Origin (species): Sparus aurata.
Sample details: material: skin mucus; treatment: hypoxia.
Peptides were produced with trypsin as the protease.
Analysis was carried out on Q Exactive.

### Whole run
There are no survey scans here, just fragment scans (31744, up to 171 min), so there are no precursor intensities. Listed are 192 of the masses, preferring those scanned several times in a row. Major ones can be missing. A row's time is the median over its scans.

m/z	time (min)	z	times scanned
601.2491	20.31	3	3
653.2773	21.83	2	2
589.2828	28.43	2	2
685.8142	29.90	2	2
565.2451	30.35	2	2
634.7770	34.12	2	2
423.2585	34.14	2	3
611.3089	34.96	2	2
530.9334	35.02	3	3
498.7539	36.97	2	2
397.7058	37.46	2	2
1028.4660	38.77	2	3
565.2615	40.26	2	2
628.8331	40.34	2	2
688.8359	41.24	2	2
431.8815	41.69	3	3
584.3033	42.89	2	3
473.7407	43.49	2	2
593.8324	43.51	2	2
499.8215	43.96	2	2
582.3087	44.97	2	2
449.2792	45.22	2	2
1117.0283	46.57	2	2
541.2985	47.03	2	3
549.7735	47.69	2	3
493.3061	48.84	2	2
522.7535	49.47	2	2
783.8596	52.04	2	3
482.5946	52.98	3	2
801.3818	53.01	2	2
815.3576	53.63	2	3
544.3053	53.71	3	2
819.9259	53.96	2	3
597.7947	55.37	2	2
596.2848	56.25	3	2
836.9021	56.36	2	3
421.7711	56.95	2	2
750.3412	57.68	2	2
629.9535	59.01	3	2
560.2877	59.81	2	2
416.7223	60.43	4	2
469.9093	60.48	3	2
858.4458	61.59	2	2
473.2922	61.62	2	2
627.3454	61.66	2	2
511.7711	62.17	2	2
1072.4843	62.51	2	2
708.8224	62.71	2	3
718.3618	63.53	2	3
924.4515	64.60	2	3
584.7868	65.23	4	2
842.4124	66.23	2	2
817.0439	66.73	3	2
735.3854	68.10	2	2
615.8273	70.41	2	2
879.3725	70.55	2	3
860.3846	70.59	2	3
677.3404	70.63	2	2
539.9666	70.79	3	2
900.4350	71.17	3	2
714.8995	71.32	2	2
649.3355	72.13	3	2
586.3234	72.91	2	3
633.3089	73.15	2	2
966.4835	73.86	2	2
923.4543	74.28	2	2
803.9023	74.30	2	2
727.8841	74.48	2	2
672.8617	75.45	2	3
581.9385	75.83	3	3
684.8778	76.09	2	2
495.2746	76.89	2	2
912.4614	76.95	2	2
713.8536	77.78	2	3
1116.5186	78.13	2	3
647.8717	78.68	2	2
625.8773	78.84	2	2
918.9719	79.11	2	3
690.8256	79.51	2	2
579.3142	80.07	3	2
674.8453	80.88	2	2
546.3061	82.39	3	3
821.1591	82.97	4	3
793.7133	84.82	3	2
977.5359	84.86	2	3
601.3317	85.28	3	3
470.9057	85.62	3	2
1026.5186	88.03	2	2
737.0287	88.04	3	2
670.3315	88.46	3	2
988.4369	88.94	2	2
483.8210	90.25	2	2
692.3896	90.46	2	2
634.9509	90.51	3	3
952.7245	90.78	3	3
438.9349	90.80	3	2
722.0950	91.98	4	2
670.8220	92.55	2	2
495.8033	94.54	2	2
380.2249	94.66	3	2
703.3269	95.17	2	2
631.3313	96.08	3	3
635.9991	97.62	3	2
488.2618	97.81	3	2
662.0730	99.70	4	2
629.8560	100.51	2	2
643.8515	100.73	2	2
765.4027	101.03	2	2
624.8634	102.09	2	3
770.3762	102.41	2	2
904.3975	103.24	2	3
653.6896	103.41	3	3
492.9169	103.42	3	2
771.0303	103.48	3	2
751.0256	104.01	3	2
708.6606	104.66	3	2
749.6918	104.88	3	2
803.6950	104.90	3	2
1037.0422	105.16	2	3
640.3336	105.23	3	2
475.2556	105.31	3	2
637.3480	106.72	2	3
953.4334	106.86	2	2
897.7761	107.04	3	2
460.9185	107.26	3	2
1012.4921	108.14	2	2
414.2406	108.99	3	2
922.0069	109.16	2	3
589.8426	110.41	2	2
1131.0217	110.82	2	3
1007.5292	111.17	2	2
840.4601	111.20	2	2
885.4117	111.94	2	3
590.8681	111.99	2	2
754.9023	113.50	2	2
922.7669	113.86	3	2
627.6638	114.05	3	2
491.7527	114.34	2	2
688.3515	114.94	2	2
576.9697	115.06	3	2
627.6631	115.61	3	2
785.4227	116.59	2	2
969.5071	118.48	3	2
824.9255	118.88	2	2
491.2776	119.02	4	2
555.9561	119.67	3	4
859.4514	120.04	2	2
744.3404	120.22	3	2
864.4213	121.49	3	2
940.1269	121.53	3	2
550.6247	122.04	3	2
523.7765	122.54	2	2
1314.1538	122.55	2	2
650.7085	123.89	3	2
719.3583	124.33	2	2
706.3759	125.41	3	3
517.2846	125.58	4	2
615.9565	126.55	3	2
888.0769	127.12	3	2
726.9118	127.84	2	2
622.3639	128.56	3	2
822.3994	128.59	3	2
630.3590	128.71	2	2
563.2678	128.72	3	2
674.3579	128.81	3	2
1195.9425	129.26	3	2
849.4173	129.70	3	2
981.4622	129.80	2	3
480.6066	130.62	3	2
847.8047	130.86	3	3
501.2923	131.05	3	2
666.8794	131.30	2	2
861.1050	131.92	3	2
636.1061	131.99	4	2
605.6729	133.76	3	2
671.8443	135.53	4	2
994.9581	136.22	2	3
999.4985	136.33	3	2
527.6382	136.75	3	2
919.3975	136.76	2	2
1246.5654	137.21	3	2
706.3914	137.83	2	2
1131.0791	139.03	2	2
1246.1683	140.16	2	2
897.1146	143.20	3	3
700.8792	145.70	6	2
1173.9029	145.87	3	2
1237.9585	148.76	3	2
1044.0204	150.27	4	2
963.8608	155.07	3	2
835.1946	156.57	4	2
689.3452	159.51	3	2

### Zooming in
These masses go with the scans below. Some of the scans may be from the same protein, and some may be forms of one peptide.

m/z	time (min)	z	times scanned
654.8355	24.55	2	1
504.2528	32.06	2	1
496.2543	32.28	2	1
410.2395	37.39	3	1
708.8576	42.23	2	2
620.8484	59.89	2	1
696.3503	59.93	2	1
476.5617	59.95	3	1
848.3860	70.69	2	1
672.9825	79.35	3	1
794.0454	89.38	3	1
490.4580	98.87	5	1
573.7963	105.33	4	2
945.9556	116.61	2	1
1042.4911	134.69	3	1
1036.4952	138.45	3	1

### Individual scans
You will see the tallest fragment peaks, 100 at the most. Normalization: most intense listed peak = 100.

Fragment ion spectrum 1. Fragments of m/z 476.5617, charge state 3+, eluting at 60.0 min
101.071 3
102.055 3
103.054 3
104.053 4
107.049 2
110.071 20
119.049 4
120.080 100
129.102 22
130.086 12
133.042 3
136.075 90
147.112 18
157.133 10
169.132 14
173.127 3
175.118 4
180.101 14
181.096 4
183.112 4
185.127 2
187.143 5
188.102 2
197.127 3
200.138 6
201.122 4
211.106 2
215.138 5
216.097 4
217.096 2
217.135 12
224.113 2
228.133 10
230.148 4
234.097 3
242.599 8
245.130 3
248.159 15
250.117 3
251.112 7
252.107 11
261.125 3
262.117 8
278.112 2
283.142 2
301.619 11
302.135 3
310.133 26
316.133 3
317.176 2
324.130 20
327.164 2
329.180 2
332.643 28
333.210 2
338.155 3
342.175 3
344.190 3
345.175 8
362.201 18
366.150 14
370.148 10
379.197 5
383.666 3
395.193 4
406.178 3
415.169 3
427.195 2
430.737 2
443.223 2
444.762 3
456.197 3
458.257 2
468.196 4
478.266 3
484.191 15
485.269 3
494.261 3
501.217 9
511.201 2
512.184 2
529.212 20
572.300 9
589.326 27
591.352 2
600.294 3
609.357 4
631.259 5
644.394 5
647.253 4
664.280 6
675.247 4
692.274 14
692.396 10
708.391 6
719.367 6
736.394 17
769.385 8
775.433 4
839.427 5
Assignment: GGHNYYFNLNTK [near certain]
From: IQ motif containing GTPase activating protein 1 (IQGAP1, A0A671W1W4)
Fragment assignments:
147.112	y(1)
248.159	y(2)
362.201	y(3)
589.326	y(5)
736.394	y(6)
252.107	b(3)
366.150	b(4)
529.212	b(5)
692.274	b(6)
129.102	y(1)-H2O
130.086	y(1)-NH3
230.148	y(2)-H2O
344.190	y(3)-H2O
345.175	y(3)-NH3
458.257	y(4)-NH3
572.300	y(5)-NH3
719.367	y(6)-NH3
234.097	b(3)-H2O
511.201	b(5)-H2O
512.184	b(5)-NH3
675.247	b(6)-NH3
224.113	a(3)
338.155	a(4)
501.217	a(5)
664.280	a(6)
188.102	internal-NT-CO
200.138	internal-NL-CO
216.097	internal-NT
228.133	internal-NL
250.117	internal-NY-CO
262.117	internal-FN
278.112	internal-NY
329.180	internal-LNT
342.175	internal-NLN
415.169	internal-HNY
443.223	internal-NLNT
110.071	imm(H)
120.080	imm(F)
136.075	imm(Y)

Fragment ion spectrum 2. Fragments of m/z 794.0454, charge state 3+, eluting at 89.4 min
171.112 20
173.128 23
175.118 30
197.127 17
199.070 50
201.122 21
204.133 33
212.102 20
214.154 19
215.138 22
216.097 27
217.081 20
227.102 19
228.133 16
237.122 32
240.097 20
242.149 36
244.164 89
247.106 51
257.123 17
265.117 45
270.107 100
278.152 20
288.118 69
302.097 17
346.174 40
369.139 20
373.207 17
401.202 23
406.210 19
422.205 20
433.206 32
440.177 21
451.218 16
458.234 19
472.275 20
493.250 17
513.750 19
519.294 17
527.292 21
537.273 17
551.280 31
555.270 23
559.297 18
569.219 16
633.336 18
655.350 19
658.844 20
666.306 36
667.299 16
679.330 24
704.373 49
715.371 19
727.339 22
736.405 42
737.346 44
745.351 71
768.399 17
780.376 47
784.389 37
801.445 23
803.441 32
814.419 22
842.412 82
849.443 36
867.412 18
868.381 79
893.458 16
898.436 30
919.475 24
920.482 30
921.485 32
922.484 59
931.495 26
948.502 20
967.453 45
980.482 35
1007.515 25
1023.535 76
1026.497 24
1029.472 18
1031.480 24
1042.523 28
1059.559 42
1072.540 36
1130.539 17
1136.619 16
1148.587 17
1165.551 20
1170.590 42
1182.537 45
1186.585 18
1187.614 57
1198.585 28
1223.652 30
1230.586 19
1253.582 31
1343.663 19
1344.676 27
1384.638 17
Assignment: QRLEQENQTASQVMADFQEK [near certain]
From: RAD50 double strand break repair protein (RAD50, A0A671V2P3)
Fragment assignments:
551.280	y(4)
666.306	y(5)
737.346	y(6)
868.381	y(7)
967.453	y(8)
1182.537	y(10)
1253.582	y(11)
527.292	b(4)
655.350	b(5)
784.389	b(6)
898.436	b(7)
1026.497	b(8)
513.750	b(8)²⁺
1198.585	b(10)
555.270	b(9)-H2O²⁺
1170.590	a(10)
Probable second peptide in the scan: DTAIQQQVANLQMK (2+, m/z 794.41): b(2) 217.081, y(2) 278.152, b(3) 288.118, b(4) 401.202, y(3) 406.210, y(4) 519.294, y(5) 633.336, y(6) 704.373, y(7) 803.441, y(8) 931.495, y(9) 1059.559, y(10) 1187.614

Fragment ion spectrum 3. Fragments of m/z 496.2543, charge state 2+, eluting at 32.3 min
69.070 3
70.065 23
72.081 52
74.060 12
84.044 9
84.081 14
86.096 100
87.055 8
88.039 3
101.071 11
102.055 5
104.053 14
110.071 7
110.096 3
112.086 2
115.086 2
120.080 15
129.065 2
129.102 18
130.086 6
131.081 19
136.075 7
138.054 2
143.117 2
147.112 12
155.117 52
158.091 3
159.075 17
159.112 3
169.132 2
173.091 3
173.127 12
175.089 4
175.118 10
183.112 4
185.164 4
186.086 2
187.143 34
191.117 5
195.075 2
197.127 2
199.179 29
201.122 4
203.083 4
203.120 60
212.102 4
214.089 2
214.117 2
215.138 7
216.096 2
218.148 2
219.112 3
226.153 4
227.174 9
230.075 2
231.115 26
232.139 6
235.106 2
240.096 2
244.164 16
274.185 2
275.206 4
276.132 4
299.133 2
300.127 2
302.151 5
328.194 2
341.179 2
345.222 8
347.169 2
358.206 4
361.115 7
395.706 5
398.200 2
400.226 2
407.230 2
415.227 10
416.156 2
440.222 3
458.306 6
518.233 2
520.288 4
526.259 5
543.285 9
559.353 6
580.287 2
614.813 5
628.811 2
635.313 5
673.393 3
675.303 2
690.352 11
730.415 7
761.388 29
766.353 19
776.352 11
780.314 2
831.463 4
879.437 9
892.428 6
Assignment: VMAFQGNPK [near certain]
From: Legumain (LGMN, A0A671XDK9)
Fragment assignments:
147.112	y(1)
244.164	y(2)
358.206	y(3)
415.227	y(4)
543.285	y(5)
690.352	y(6)
761.388	y(7)
892.428	y(8)
231.115	b(2)
302.151	b(3)
129.102	y(1)-H2O
130.086	y(1)-NH3
226.153	y(2)-H2O
341.179	y(3)-NH3
398.200	y(4)-NH3
526.259	y(5)-NH3
203.120	a(2)
300.127	internal-QGN
347.169	internal-AFQ
70.065	imm(P)
72.081	imm(V)
84.044	imm(Q-NH3)
84.081	imm(K-NH3)
87.055	imm(N)
101.071	imm(Q)
104.053	imm(M)
120.080	imm(F)

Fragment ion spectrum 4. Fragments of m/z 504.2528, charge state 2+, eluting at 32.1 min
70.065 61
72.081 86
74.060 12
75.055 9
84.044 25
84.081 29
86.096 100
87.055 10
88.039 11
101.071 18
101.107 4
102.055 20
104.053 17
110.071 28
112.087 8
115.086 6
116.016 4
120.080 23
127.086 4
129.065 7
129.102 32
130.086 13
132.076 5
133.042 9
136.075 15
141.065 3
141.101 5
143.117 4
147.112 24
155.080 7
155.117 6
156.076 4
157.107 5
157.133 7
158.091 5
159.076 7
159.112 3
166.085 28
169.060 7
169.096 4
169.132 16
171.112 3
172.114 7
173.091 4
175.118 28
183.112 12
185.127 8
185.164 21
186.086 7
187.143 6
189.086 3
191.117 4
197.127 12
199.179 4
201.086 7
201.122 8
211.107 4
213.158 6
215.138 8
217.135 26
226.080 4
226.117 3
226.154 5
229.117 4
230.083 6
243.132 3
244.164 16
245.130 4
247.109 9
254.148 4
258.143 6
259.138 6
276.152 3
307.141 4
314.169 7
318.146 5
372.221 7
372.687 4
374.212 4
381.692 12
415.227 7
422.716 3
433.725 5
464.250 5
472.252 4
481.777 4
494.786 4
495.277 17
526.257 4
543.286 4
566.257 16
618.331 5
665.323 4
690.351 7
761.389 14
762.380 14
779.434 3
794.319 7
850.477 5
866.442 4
Relative to scan 3, the neutral mass is about 16.00 Da heavier. The peaks in common include that scan's y(1), y(2), y(4), y(5), y(6) and y(7). Shifted by that mass: that scan's b(2) to 247.109, b(3) to 318.146.
Assignment: VM(ox)AFQGNPK [near certain]
From: Legumain (LGMN, A0A671XDK9)
Fragment assignments:
147.112	y(1)
244.164	y(2)
415.227	y(4)
543.286	y(5)
690.351	y(6)
761.389	y(7)
247.109	b(2)
318.146	b(3)
129.102	y(1)-H2O
130.086	y(1)-NH3
226.154	y(2)-H2O
526.257	y(5)-NH3
372.687	y(7)-NH3²⁺
183.112	b(2)-CH4SO
254.148	b(3)-CH4SO
472.252	p-CH4SO²⁺
70.065	imm(P)
72.081	imm(V)
84.044	imm(Q-NH3)
84.081	imm(K-NH3)
87.055	imm(N)
101.071	imm(Q)
101.107	imm(K)
104.053	imm(M)
120.080	imm(F)

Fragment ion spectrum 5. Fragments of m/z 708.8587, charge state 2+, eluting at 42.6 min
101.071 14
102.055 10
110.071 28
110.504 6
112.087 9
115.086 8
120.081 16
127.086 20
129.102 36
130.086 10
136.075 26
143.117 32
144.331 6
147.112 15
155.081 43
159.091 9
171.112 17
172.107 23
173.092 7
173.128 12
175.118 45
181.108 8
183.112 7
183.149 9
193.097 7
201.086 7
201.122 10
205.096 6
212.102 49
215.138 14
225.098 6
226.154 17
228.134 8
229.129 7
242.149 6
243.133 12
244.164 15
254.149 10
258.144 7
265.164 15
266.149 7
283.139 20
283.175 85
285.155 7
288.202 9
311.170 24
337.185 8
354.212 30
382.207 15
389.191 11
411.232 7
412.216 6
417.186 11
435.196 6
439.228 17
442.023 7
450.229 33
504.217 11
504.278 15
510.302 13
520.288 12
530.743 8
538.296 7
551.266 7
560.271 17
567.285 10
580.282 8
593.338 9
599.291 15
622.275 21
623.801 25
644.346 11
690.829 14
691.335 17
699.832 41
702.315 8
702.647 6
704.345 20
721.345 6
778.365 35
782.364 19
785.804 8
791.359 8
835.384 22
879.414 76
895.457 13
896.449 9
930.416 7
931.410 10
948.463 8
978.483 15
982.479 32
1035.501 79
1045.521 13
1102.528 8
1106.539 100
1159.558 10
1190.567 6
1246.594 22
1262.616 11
Assignment: AVSGGPIMHQYTR [near certain]
From: Kynurenine--oxoglutarate transaminase 3 (KYAT1, A0A671W3U3)
Fragment assignments:
175.118	y(1)
439.228	y(3)
567.285	y(4)
704.345	y(5)
835.384	y(6)
948.463	y(7)
1045.521	y(8)
1159.558	y(10)
580.282	y(10)²⁺
1246.594	y(11)
623.801	y(11)²⁺
171.112	b(2)
258.144	b(3)
978.483	b(10)
143.117	a(2)
101.071	imm(Q)
110.071	imm(H)
112.087	imm(R-NH3)
136.075	imm(Y)

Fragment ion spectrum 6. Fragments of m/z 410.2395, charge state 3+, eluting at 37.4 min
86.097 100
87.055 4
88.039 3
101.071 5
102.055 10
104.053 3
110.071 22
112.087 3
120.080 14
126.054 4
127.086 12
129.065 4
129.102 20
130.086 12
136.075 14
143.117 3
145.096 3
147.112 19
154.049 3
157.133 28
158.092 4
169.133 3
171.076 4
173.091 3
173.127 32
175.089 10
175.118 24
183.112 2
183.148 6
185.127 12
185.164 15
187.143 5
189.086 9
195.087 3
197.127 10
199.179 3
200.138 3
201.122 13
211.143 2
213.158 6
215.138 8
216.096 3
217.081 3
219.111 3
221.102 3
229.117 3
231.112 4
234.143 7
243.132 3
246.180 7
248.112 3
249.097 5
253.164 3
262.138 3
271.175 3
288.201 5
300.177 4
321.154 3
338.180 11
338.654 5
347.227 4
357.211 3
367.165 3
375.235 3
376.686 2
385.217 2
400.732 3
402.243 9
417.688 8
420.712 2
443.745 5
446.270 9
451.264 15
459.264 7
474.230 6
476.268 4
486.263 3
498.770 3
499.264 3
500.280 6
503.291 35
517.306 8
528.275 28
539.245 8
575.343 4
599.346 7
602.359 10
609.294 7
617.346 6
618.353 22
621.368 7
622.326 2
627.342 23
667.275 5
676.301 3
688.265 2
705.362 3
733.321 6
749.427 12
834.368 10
Assignment: LREEVVTNIR [near certain]
From: IQ motif containing GTPase activating protein 1 (IQGAP1, A0A671W1W4)
Fragment assignments:
175.118	y(1)
288.201	y(2)
402.243	y(3)
503.291	y(4)
602.359	y(5)
528.275	b(4)
627.342	b(5)
158.092	y(1)-NH3
271.175	y(2)-NH3
385.217	y(3)-NH3
486.263	y(4)-NH3
253.164	b(2)-NH3
127.086	b(2)-NH3²⁺
500.280	a(4)
599.346	a(5)
86.097	imm(L/I)
87.055	imm(N)
102.055	imm(E)
112.087	imm(R-NH3)
Probable second peptide in the scan: ALVLTGHGGYDK (3+, m/z 410.89): y(1) 147.112, b(2) 185.127, y(2) 262.138, y(5) 539.245, y(6) 676.301, y(7) 733.321, b(8) 749.427, y(8) 834.368

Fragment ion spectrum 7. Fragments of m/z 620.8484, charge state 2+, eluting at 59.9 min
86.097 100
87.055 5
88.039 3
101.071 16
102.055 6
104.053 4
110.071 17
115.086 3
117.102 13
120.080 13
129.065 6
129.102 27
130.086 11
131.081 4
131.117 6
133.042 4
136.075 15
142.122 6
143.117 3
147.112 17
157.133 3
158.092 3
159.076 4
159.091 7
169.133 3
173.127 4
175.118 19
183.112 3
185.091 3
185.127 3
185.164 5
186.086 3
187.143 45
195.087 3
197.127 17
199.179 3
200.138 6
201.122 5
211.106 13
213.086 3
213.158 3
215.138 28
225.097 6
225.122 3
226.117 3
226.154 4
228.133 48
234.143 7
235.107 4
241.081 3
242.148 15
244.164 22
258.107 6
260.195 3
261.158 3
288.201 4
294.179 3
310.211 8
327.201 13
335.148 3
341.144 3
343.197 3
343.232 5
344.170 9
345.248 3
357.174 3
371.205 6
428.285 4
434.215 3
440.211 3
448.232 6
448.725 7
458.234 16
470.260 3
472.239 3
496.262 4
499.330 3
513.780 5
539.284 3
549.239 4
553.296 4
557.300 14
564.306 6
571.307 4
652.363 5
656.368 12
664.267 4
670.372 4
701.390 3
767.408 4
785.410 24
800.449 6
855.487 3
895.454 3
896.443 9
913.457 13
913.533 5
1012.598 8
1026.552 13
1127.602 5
Assignment: ITLQEVVSHSK [near certain]
From: IQ motif containing GTPase activating protein 1 (IQGAP1, A0A671W1W4)
Fragment assignments:
147.112	y(1)
234.143	y(2)
371.205	y(3)
458.234	y(4)
557.300	y(5)
656.368	y(6)
785.410	y(7)
1026.552	y(9)
513.780	y(9)²⁺
1127.602	y(10)
564.306	y(10)²⁺
215.138	b(2)
129.102	y(1)-H2O
130.086	y(1)-NH3
767.408	y(7)-H2O
895.454	y(8)-H2O
896.443	y(8)-NH3
448.232	y(8)-H2O²⁺
448.725	y(8)-NH3²⁺
197.127	b(2)-H2O
310.211	b(3)-H2O
187.143	a(2)
225.097	internal-SH
242.148	internal-LQ
258.107	internal-QE
343.197	internal-TLQ
357.174	internal-QEV
470.260	internal-LQEV
472.239	internal-TLQE
86.097	imm(L/I)
101.071	imm(Q)
102.055	imm(E)
110.071	imm(H)

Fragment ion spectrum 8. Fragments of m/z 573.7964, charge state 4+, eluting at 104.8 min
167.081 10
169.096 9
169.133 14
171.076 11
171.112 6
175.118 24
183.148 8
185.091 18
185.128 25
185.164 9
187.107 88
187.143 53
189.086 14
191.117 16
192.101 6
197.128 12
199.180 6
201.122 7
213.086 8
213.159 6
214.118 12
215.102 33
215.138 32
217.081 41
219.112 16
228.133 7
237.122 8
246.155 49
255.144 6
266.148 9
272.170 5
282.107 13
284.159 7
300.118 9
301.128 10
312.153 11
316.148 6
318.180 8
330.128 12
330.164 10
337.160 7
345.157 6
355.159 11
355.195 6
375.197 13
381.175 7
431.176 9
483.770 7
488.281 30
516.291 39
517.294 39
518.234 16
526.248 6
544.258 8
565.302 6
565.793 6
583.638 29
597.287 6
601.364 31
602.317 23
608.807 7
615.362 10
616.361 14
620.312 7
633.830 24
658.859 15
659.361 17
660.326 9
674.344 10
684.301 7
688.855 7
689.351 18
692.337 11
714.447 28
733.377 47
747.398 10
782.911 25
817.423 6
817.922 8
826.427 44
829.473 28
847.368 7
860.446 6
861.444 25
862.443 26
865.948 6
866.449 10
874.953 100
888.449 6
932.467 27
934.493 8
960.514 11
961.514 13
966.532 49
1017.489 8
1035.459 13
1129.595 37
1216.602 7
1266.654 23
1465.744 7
Assignment: LTDVDPSVAQHYHDILLEAR [near certain]
From: IQ motif containing GTPase activating protein 1 (IQGAP1, A0A671W1W4)
Fragment assignments:
175.118	y(1)
246.155	y(2)
375.197	y(3)
488.281	y(4)
601.364	y(5)
714.447	y(6)
829.473	y(7)
966.532	y(8)
483.770	y(8)²⁺
1129.595	y(9)
565.302	y(9)²⁺
1266.654	y(10)
633.830	y(10)²⁺
1465.744	y(12)
733.377	y(12)²⁺
782.911	y(13)²⁺
826.427	y(14)²⁺
874.953	y(15)²⁺
583.638	y(15)³⁺
932.467	y(16)²⁺
215.138	b(2)
330.164	b(3)
544.258	b(5)
688.855	y(11)-H2O²⁺
689.351	y(11)-NH3²⁺
817.423	y(14)-H2O²⁺
817.922	y(14)-NH3²⁺
865.948	y(15)-H2O²⁺
197.128	b(2)-H2O
312.153	b(3)-H2O
526.248	b(5)-H2O
187.143	a(2)
167.081	internal-PS-H2O
169.096	internal-SV-H2O
171.112	internal-VA
185.091	internal-PS
187.107	internal-SV
189.086	internal-TD-CO
213.086	internal-DP
215.102	internal-DV
217.081	internal-TD
266.148	internal-PSV-H2O
282.107	internal-DPS-H2O
284.159	internal-PSV
300.118	internal-DPS
301.128	internal-HY
316.148	internal-TDV
330.128	internal-DVD
337.160	internal-AQH
355.195	internal-PSVA
431.176	internal-TDVD
620.312	internal-PSVAQH
866.449	y(15)-H2O²⁺ isotope

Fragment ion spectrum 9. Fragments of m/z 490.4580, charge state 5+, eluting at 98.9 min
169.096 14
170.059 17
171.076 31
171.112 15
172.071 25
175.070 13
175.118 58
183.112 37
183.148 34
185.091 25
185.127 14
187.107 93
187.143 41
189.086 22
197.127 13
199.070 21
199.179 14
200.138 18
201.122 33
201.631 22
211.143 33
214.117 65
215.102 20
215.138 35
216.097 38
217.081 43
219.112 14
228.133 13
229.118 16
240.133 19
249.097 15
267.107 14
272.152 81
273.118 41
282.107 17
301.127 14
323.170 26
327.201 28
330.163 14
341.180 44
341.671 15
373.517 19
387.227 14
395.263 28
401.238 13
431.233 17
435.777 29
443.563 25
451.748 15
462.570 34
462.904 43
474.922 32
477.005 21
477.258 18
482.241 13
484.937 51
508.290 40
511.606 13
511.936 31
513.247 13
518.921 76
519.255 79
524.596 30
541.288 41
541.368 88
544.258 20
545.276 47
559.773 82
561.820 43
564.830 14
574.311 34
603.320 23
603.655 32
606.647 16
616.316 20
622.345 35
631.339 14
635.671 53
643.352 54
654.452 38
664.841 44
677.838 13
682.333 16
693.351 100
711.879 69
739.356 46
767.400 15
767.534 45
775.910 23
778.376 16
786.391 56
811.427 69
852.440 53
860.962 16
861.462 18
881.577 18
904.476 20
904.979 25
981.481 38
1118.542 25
Relative to scan 8, this peptide measures about 156.10 Da heavier. Shared peaks include scan 8's b(2), b(3), b(5) and y(1). Shifted by that mass, divided by the ion's charge: scan 8's y(8)²⁺ to 561.820 (y(9)²⁺ here), y(9)²⁺ to 643.352 (y(10)²⁺ here), y(10)²⁺ to 711.879 (y(11)²⁺ here), y(12)²⁺ to 811.427 (y(13)²⁺ here), y(13)²⁺ to 860.962 (y(14)²⁺ here).
Assignment: LTDVDPSVAQHYHDILLEARR [near certain]
From: IQ motif containing GTPase activating protein 1 (IQGAP1, A0A671W1W4)
Fragment assignments:
175.118	y(1)
201.631	y(3)²⁺
435.777	y(7)²⁺
561.820	y(9)²⁺
643.352	y(10)²⁺
711.879	y(11)²⁺
474.922	y(11)³⁺
775.910	y(12)²⁺
811.427	y(13)²⁺
541.288	y(13)³⁺
860.962	y(14)²⁺
574.311	y(14)³⁺
904.476	y(15)²⁺
603.320	y(15)³⁺
635.671	y(16)³⁺
215.138	b(2)
330.163	b(3)
544.258	b(5)
767.400	y(12)-NH3²⁺
852.440	y(14)-NH3²⁺
197.127	b(2)-H2O
187.143	a(2)
603.655	y(15)³⁺ isotope
861.462	y(14)²⁺ isotope
904.979	y(15)²⁺ isotope
Probable second peptide in the scan: TNGIWGPIHELGHNQQR (4+, m/z 490.00): b(2) 216.097, b(3) 273.118, y(3) 431.233, y(4) 545.276, y(5) 682.333, y(6) 739.356, y(8) 981.481, y(9) 1118.542

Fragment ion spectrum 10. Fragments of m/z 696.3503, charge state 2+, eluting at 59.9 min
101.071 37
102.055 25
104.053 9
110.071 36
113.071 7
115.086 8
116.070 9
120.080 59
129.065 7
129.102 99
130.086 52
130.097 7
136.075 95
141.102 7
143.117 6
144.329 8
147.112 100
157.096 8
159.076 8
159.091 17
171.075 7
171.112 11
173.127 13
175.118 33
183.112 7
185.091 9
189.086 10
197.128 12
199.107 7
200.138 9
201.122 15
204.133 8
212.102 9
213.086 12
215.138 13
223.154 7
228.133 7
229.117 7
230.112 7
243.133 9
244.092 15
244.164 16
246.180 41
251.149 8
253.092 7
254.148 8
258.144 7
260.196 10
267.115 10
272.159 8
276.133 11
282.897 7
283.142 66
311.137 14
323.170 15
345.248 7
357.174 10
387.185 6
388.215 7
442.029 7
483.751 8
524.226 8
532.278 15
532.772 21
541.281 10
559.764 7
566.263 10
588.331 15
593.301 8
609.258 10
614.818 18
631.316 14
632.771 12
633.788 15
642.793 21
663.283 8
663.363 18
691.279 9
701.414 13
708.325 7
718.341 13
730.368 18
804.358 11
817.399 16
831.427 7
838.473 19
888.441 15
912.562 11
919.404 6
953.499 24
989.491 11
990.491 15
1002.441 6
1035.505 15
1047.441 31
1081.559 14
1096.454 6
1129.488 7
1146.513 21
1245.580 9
Assignment: YFQDHINEVVK [near certain]
From: IQ motif containing GTPase activating protein 1 (IQGAP1, A0A671W1W4)
Fragment assignments:
147.112	y(1)
246.180	y(2)
345.248	y(3)
588.331	y(5)
701.414	y(6)
838.473	y(7)
953.499	y(8)
1081.559	y(9)
541.281	y(9)²⁺
614.818	y(10)²⁺
311.137	b(2)
691.279	b(5)
804.358	b(6)
1047.441	b(8)
524.226	b(8)²⁺
1146.513	b(9)
1245.580	b(10)
129.102	y(1)-H2O
130.086	y(1)-NH3
532.278	y(9)-H2O²⁺
532.772	y(9)-NH3²⁺
1129.488	b(9)-NH3
283.142	a(2)
663.283	a(5)
200.138	internal-IN-CO
201.122	internal-EV-CO
223.154	internal-HI-CO
228.133	internal-IN
229.117	internal-EV
244.092	internal-QD
251.149	internal-HI
253.092	internal-DH
276.133	internal-FQ
357.174	internal-INE
101.071	imm(Q)
102.055	imm(E)
110.071	imm(H)
120.080	imm(F)
136.075	imm(Y)

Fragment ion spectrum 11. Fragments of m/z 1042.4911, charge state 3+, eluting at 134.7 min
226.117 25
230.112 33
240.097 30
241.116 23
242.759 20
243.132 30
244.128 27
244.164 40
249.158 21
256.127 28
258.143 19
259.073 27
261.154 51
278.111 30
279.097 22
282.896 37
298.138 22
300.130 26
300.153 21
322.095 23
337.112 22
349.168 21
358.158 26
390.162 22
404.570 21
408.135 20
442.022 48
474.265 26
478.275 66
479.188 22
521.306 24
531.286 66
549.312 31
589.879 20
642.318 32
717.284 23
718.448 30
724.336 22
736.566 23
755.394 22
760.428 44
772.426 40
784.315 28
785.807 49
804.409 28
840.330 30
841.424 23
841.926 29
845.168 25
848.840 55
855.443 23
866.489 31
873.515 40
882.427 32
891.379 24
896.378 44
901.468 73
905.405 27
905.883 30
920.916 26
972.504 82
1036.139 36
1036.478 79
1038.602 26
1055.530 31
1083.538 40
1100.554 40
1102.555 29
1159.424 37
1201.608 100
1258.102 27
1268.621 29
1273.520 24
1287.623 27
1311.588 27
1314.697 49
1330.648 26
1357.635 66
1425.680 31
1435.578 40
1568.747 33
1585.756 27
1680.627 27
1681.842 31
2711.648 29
Assignment: QM(ox)ENADAERDIYDELLTQAEIQGNVNK as its M+2 isotope [very likely]
From: IQ motif containing GTPase activating protein 1 (IQGAP1, A0A671W1W4)
Fragment assignments:
261.154	y(2)
474.265	y(4)
531.286	y(5)
772.426	y(7)
901.468	y(8)
972.504	y(9)
1100.554	y(10)
1201.608	y(11)
1314.697	y(12)
784.315	b(13)²⁺
848.840	b(14)²⁺
244.128	y(2)-NH3
642.318	y(6)-NH3
755.394	y(7)-NH3
1083.538	y(10)-NH3
259.073	b(2)-NH3
1159.424	b(10)-NH3
1435.578	b(12)-NH3
840.330	b(14)-NH3²⁺
896.378	b(15)-H2O²⁺
1036.139	p-NH3³⁺
300.130	internal-QGN
358.158	internal-DEL
408.135	internal-YDE
1036.478	p-NH3³⁺ isotope

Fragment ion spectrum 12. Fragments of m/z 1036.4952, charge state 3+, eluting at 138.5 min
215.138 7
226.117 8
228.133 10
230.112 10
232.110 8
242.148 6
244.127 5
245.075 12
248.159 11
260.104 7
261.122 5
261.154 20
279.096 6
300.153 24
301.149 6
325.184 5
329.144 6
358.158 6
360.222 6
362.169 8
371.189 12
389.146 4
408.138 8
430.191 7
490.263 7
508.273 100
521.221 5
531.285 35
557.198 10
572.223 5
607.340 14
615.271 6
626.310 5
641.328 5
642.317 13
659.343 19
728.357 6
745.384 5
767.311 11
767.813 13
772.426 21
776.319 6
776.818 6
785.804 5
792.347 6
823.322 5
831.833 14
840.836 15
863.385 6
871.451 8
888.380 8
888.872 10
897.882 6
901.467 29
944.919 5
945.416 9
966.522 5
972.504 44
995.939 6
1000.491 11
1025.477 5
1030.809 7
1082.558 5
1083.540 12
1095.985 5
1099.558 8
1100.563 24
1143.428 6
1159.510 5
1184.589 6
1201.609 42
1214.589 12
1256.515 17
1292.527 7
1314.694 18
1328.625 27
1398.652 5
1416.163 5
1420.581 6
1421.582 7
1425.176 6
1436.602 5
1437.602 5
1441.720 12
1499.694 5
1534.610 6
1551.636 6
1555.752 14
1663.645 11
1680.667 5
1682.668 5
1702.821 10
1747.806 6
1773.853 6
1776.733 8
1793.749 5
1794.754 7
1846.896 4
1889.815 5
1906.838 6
Assignment: QMENADAERDIYDELLTQAEIQGNVNK [near certain]
From: IQ motif containing GTPase activating protein 1 (IQGAP1, A0A671W1W4)
Fragment assignments:
261.154	y(2)
360.222	y(3)
531.285	y(5)
659.343	y(6)
772.426	y(7)
901.467	y(8)
972.504	y(9)
1100.563	y(10)
1201.609	y(11)
1314.694	y(12)
260.104	b(2)
389.146	b(3)
1436.602	b(12)
1551.636	b(13)
776.319	b(13)²⁺
1680.667	b(14)
840.836	b(14)²⁺
1793.749	b(15)
1906.838	b(16)
244.127	y(2)-NH3
642.317	y(6)-NH3
1082.558	y(10)-H2O
1083.540	y(10)-NH3
1184.589	y(11)-NH3
1416.163	y(25)-NH3²⁺
557.198	b(5)-NH3
1143.428	b(10)-NH3
572.223	b(10)-NH3²⁺
1256.515	b(11)-NH3
1534.610	b(13)-NH3
767.311	b(13)-H2O²⁺
1663.645	b(14)-NH3
831.833	b(14)-H2O²⁺
1776.733	b(15)-NH3
888.380	b(15)-H2O²⁺
888.872	b(15)-NH3²⁺
1889.815	b(16)-NH3
944.919	b(16)-H2O²⁺
945.416	b(16)-NH3²⁺
995.939	b(17)-NH3²⁺
1159.510	b(20)-H2O²⁺
232.110	a(2)
1030.809	p-NH3³⁺
215.138	internal-LT
230.112	internal-TQ
242.148	internal-IQ
245.075	internal-DE
279.096	internal-YD
301.149	internal-TQA
329.144	internal-QAE
358.158	internal-DEL
371.189	internal-EIQ
408.138	internal-YDE
430.191	internal-TQAE
521.221	internal-IYDE
767.813	b(13)-H2O²⁺ isotope
776.818	b(13)²⁺ isotope
1437.602	b(12) isotope
1794.754	b(15) isotope

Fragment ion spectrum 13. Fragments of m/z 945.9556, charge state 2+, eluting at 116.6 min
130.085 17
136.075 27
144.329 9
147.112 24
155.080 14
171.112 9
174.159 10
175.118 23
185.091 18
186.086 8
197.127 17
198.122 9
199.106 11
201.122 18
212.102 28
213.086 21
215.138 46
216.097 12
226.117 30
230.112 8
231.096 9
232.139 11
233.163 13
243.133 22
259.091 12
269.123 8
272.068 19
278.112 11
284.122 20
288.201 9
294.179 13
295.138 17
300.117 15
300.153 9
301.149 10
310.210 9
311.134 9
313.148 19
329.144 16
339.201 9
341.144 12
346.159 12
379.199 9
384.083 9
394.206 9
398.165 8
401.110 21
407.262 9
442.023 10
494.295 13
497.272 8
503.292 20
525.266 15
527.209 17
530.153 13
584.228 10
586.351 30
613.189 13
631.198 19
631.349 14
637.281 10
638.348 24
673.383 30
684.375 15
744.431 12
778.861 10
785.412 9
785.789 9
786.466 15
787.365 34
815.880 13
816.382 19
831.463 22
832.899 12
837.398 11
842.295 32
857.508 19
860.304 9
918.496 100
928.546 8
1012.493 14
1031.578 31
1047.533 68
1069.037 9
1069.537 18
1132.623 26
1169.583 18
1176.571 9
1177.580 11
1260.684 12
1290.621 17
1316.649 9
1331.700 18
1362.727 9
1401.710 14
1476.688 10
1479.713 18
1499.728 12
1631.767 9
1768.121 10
Assignment: IFGPGENEPLSLEETMK [very likely]
From: 5-oxoprolinase, ATP-hydrolysing (OPLAH, A0A671WEW8)
Fragment assignments:
147.112	y(1)
379.199	y(3)
637.281	y(5)
837.398	y(7)
1047.533	y(9)
1176.571	y(10)
1290.621	y(11)
1476.688	y(13)
787.365	y(14)²⁺
815.880	y(15)²⁺
130.085	y(1)-NH3
778.861	y(14)-NH3²⁺
233.163	a(2)
816.382	y(15)²⁺ isotope
1177.580	y(10) isotope

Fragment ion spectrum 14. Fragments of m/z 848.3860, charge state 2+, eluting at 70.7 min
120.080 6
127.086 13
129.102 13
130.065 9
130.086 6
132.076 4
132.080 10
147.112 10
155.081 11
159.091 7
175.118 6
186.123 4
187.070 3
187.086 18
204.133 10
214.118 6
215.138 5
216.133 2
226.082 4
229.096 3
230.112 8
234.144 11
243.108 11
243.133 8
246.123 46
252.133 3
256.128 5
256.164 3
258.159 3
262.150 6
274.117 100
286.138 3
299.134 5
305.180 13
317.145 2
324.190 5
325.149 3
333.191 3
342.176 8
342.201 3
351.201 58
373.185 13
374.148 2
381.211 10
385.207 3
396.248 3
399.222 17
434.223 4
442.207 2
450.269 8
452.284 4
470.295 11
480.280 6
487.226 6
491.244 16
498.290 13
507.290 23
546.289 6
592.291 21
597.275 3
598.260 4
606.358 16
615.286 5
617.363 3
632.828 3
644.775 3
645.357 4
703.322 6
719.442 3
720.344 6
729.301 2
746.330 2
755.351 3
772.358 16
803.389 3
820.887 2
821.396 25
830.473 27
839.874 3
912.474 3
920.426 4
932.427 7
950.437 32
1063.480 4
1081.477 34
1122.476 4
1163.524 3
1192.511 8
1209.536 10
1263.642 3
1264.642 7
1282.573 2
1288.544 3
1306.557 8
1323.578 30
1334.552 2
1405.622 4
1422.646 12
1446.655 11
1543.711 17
Assignment: SWVNQMETQTGEASK [near certain]
From: IQ motif containing GTPase activating protein 1 (IQGAP1, A0A671W1W4)
Fragment assignments:
147.112	y(1)
234.144	y(2)
305.180	y(3)
434.223	y(4)
491.244	y(5)
592.291	y(6)
720.344	y(7)
821.396	y(8)
950.437	y(9)
1081.477	y(10)
1209.536	y(11)
1323.578	y(12)
1422.646	y(13)
274.117	b(2)
373.185	b(3)
487.226	b(4)
615.286	b(5)
746.330	b(6)
129.102	y(1)-H2O
130.086	y(1)-NH3
216.133	y(2)-H2O
703.322	y(7)-NH3
803.389	y(8)-H2O
932.427	y(9)-H2O
1192.511	y(11)-NH3
1306.557	y(12)-NH3
1405.622	y(13)-NH3
597.275	b(5)-H2O
598.260	b(5)-NH3
729.301	b(6)-NH3
246.123	a(2)
839.874	p-NH3²⁺
186.123	internal-VN-CO
187.070	internal-GE
214.118	internal-VN
230.112	internal-TQ
243.108	internal-NQ
342.176	internal-VNQ
374.148	internal-NQM
159.091	imm(W)

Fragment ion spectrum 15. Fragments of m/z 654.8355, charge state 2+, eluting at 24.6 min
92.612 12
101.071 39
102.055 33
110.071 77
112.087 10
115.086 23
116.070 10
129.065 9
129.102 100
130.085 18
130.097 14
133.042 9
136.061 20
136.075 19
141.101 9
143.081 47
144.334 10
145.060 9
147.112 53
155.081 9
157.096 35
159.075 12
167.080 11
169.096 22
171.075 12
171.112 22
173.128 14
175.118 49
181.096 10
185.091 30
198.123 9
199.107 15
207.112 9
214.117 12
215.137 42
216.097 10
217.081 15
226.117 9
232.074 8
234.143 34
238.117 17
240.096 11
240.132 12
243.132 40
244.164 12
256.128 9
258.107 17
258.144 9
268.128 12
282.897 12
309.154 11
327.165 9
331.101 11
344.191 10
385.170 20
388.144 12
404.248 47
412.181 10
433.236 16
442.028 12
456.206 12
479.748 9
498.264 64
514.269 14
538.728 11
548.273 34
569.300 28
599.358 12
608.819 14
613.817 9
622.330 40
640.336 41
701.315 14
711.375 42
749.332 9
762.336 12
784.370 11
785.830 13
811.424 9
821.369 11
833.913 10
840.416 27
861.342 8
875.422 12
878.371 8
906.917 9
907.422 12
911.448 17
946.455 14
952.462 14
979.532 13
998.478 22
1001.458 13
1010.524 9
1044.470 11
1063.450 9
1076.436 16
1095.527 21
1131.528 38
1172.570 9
Assignment: AAAPSAEAAAPPER [very likely]
From: Mitochondrial antiviral-signaling protein (mavs, A0A671WAG9)
Fragment assignments:
175.118	y(1)
498.264	y(4)
569.300	y(5)
640.336	y(6)
711.375	y(7)
840.416	y(8)
911.448	y(9)
998.478	y(10)
1095.527	y(11)
548.273	y(11)²⁺
143.081	b(2)
214.117	b(3)
622.330	y(6)-H2O
115.086	a(2)
238.117	internal-APS-H2O
240.132	internal-AAP
256.128	internal-APS
327.165	internal-AAPS
385.170	internal-PSAE
456.206	internal-PSAEA
102.055	imm(E)
112.087	imm(R-NH3)

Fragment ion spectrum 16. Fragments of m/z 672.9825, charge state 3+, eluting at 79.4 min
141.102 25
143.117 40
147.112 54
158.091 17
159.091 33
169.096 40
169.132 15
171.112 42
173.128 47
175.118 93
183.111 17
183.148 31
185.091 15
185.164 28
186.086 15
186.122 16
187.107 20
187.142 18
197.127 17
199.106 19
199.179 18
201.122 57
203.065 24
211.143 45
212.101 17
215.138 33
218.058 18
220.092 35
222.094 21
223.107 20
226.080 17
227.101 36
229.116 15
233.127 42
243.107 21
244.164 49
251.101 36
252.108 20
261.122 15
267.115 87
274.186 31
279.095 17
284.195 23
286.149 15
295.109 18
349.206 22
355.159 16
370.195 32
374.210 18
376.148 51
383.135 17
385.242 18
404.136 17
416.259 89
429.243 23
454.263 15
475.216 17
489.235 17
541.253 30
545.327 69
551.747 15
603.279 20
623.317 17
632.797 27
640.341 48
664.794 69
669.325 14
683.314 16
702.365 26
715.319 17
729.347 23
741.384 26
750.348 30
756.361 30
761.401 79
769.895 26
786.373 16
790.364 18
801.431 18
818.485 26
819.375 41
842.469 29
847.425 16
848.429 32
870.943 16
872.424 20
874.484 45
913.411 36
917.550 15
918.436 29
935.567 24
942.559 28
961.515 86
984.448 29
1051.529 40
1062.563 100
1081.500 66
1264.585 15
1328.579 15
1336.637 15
Assignment: LPYDVTPEQAM(ox)SHEEVR [very likely]
From: IQ motif containing GTPase activating protein 1 (IQGAP1, A0A671W1W4)
Fragment assignments:
175.118	y(1)
274.186	y(2)
669.325	y(5)
756.361	y(6)
551.747	y(9)²⁺
1328.579	y(11)
664.794	y(11)²⁺
715.319	y(12)²⁺
211.143	b(2)
374.210	b(3)
489.235	b(4)
158.091	y(1)-NH3
1264.585	y(11)-CH4SO
632.797	y(11)-CH4SO²⁺
183.148	a(2)
Probable second peptide in the scan: GLITSISEPVTTK (2+, m/z 673.38): y(1) 147.112, b(2) 171.112, b(3) 284.195, y(3) 349.206, b(4) 385.242, y(5) 545.327, y(7) 761.401, b(8) 801.431, y(8) 874.484, y(9) 961.515, y(10) 1062.563

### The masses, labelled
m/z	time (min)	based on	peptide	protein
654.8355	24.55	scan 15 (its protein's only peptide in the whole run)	AAAPSAEAAAPPER	mavs (rests on one peptide)
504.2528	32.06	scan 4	VM(ox)AFQGNPK	LGMN
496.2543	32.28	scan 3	VMAFQGNPK	LGMN
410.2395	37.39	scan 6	LREEVVTNIR	IQGAP1
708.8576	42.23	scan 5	AVSGGPIMHQYTR	KYAT1
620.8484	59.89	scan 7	ITLQEVVSHSK	IQGAP1
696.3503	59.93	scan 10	YFQDHINEVVK	IQGAP1
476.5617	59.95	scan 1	GGHNYYFNLNTK	IQGAP1
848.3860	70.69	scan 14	SWVNQMETQTGEASK	IQGAP1
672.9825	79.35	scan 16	LPYDVTPEQAM(ox)SHEEVR	IQGAP1
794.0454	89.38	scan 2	QRLEQENQTASQVMADFQEK	RAD50
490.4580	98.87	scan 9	LTDVDPSVAQHYHDILLEARR	IQGAP1
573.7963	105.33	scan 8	LTDVDPSVAQHYHDILLEAR	IQGAP1
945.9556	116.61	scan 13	IFGPGENEPLSLEETMK	OPLAH
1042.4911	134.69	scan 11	QM(ox)ENADAERDIYDELLTQAEIQGNVNK as its M+2 isotope	IQGAP1
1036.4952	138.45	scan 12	QMENADAERDIYDELLTQAEIQGNVNK	IQGAP1

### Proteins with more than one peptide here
- Scans 1, 6, 7, 8, 9, 10, 11, 12, 14 and 16: 9 peptides of IQ motif containing GTPase activating protein 1 (IQGAP1, A0A671W1W4). These scans cover residues 275-301, 565-585, 689-700, 828-838, 889-898, 922-932 and 1094-1125 of its 1653 residues.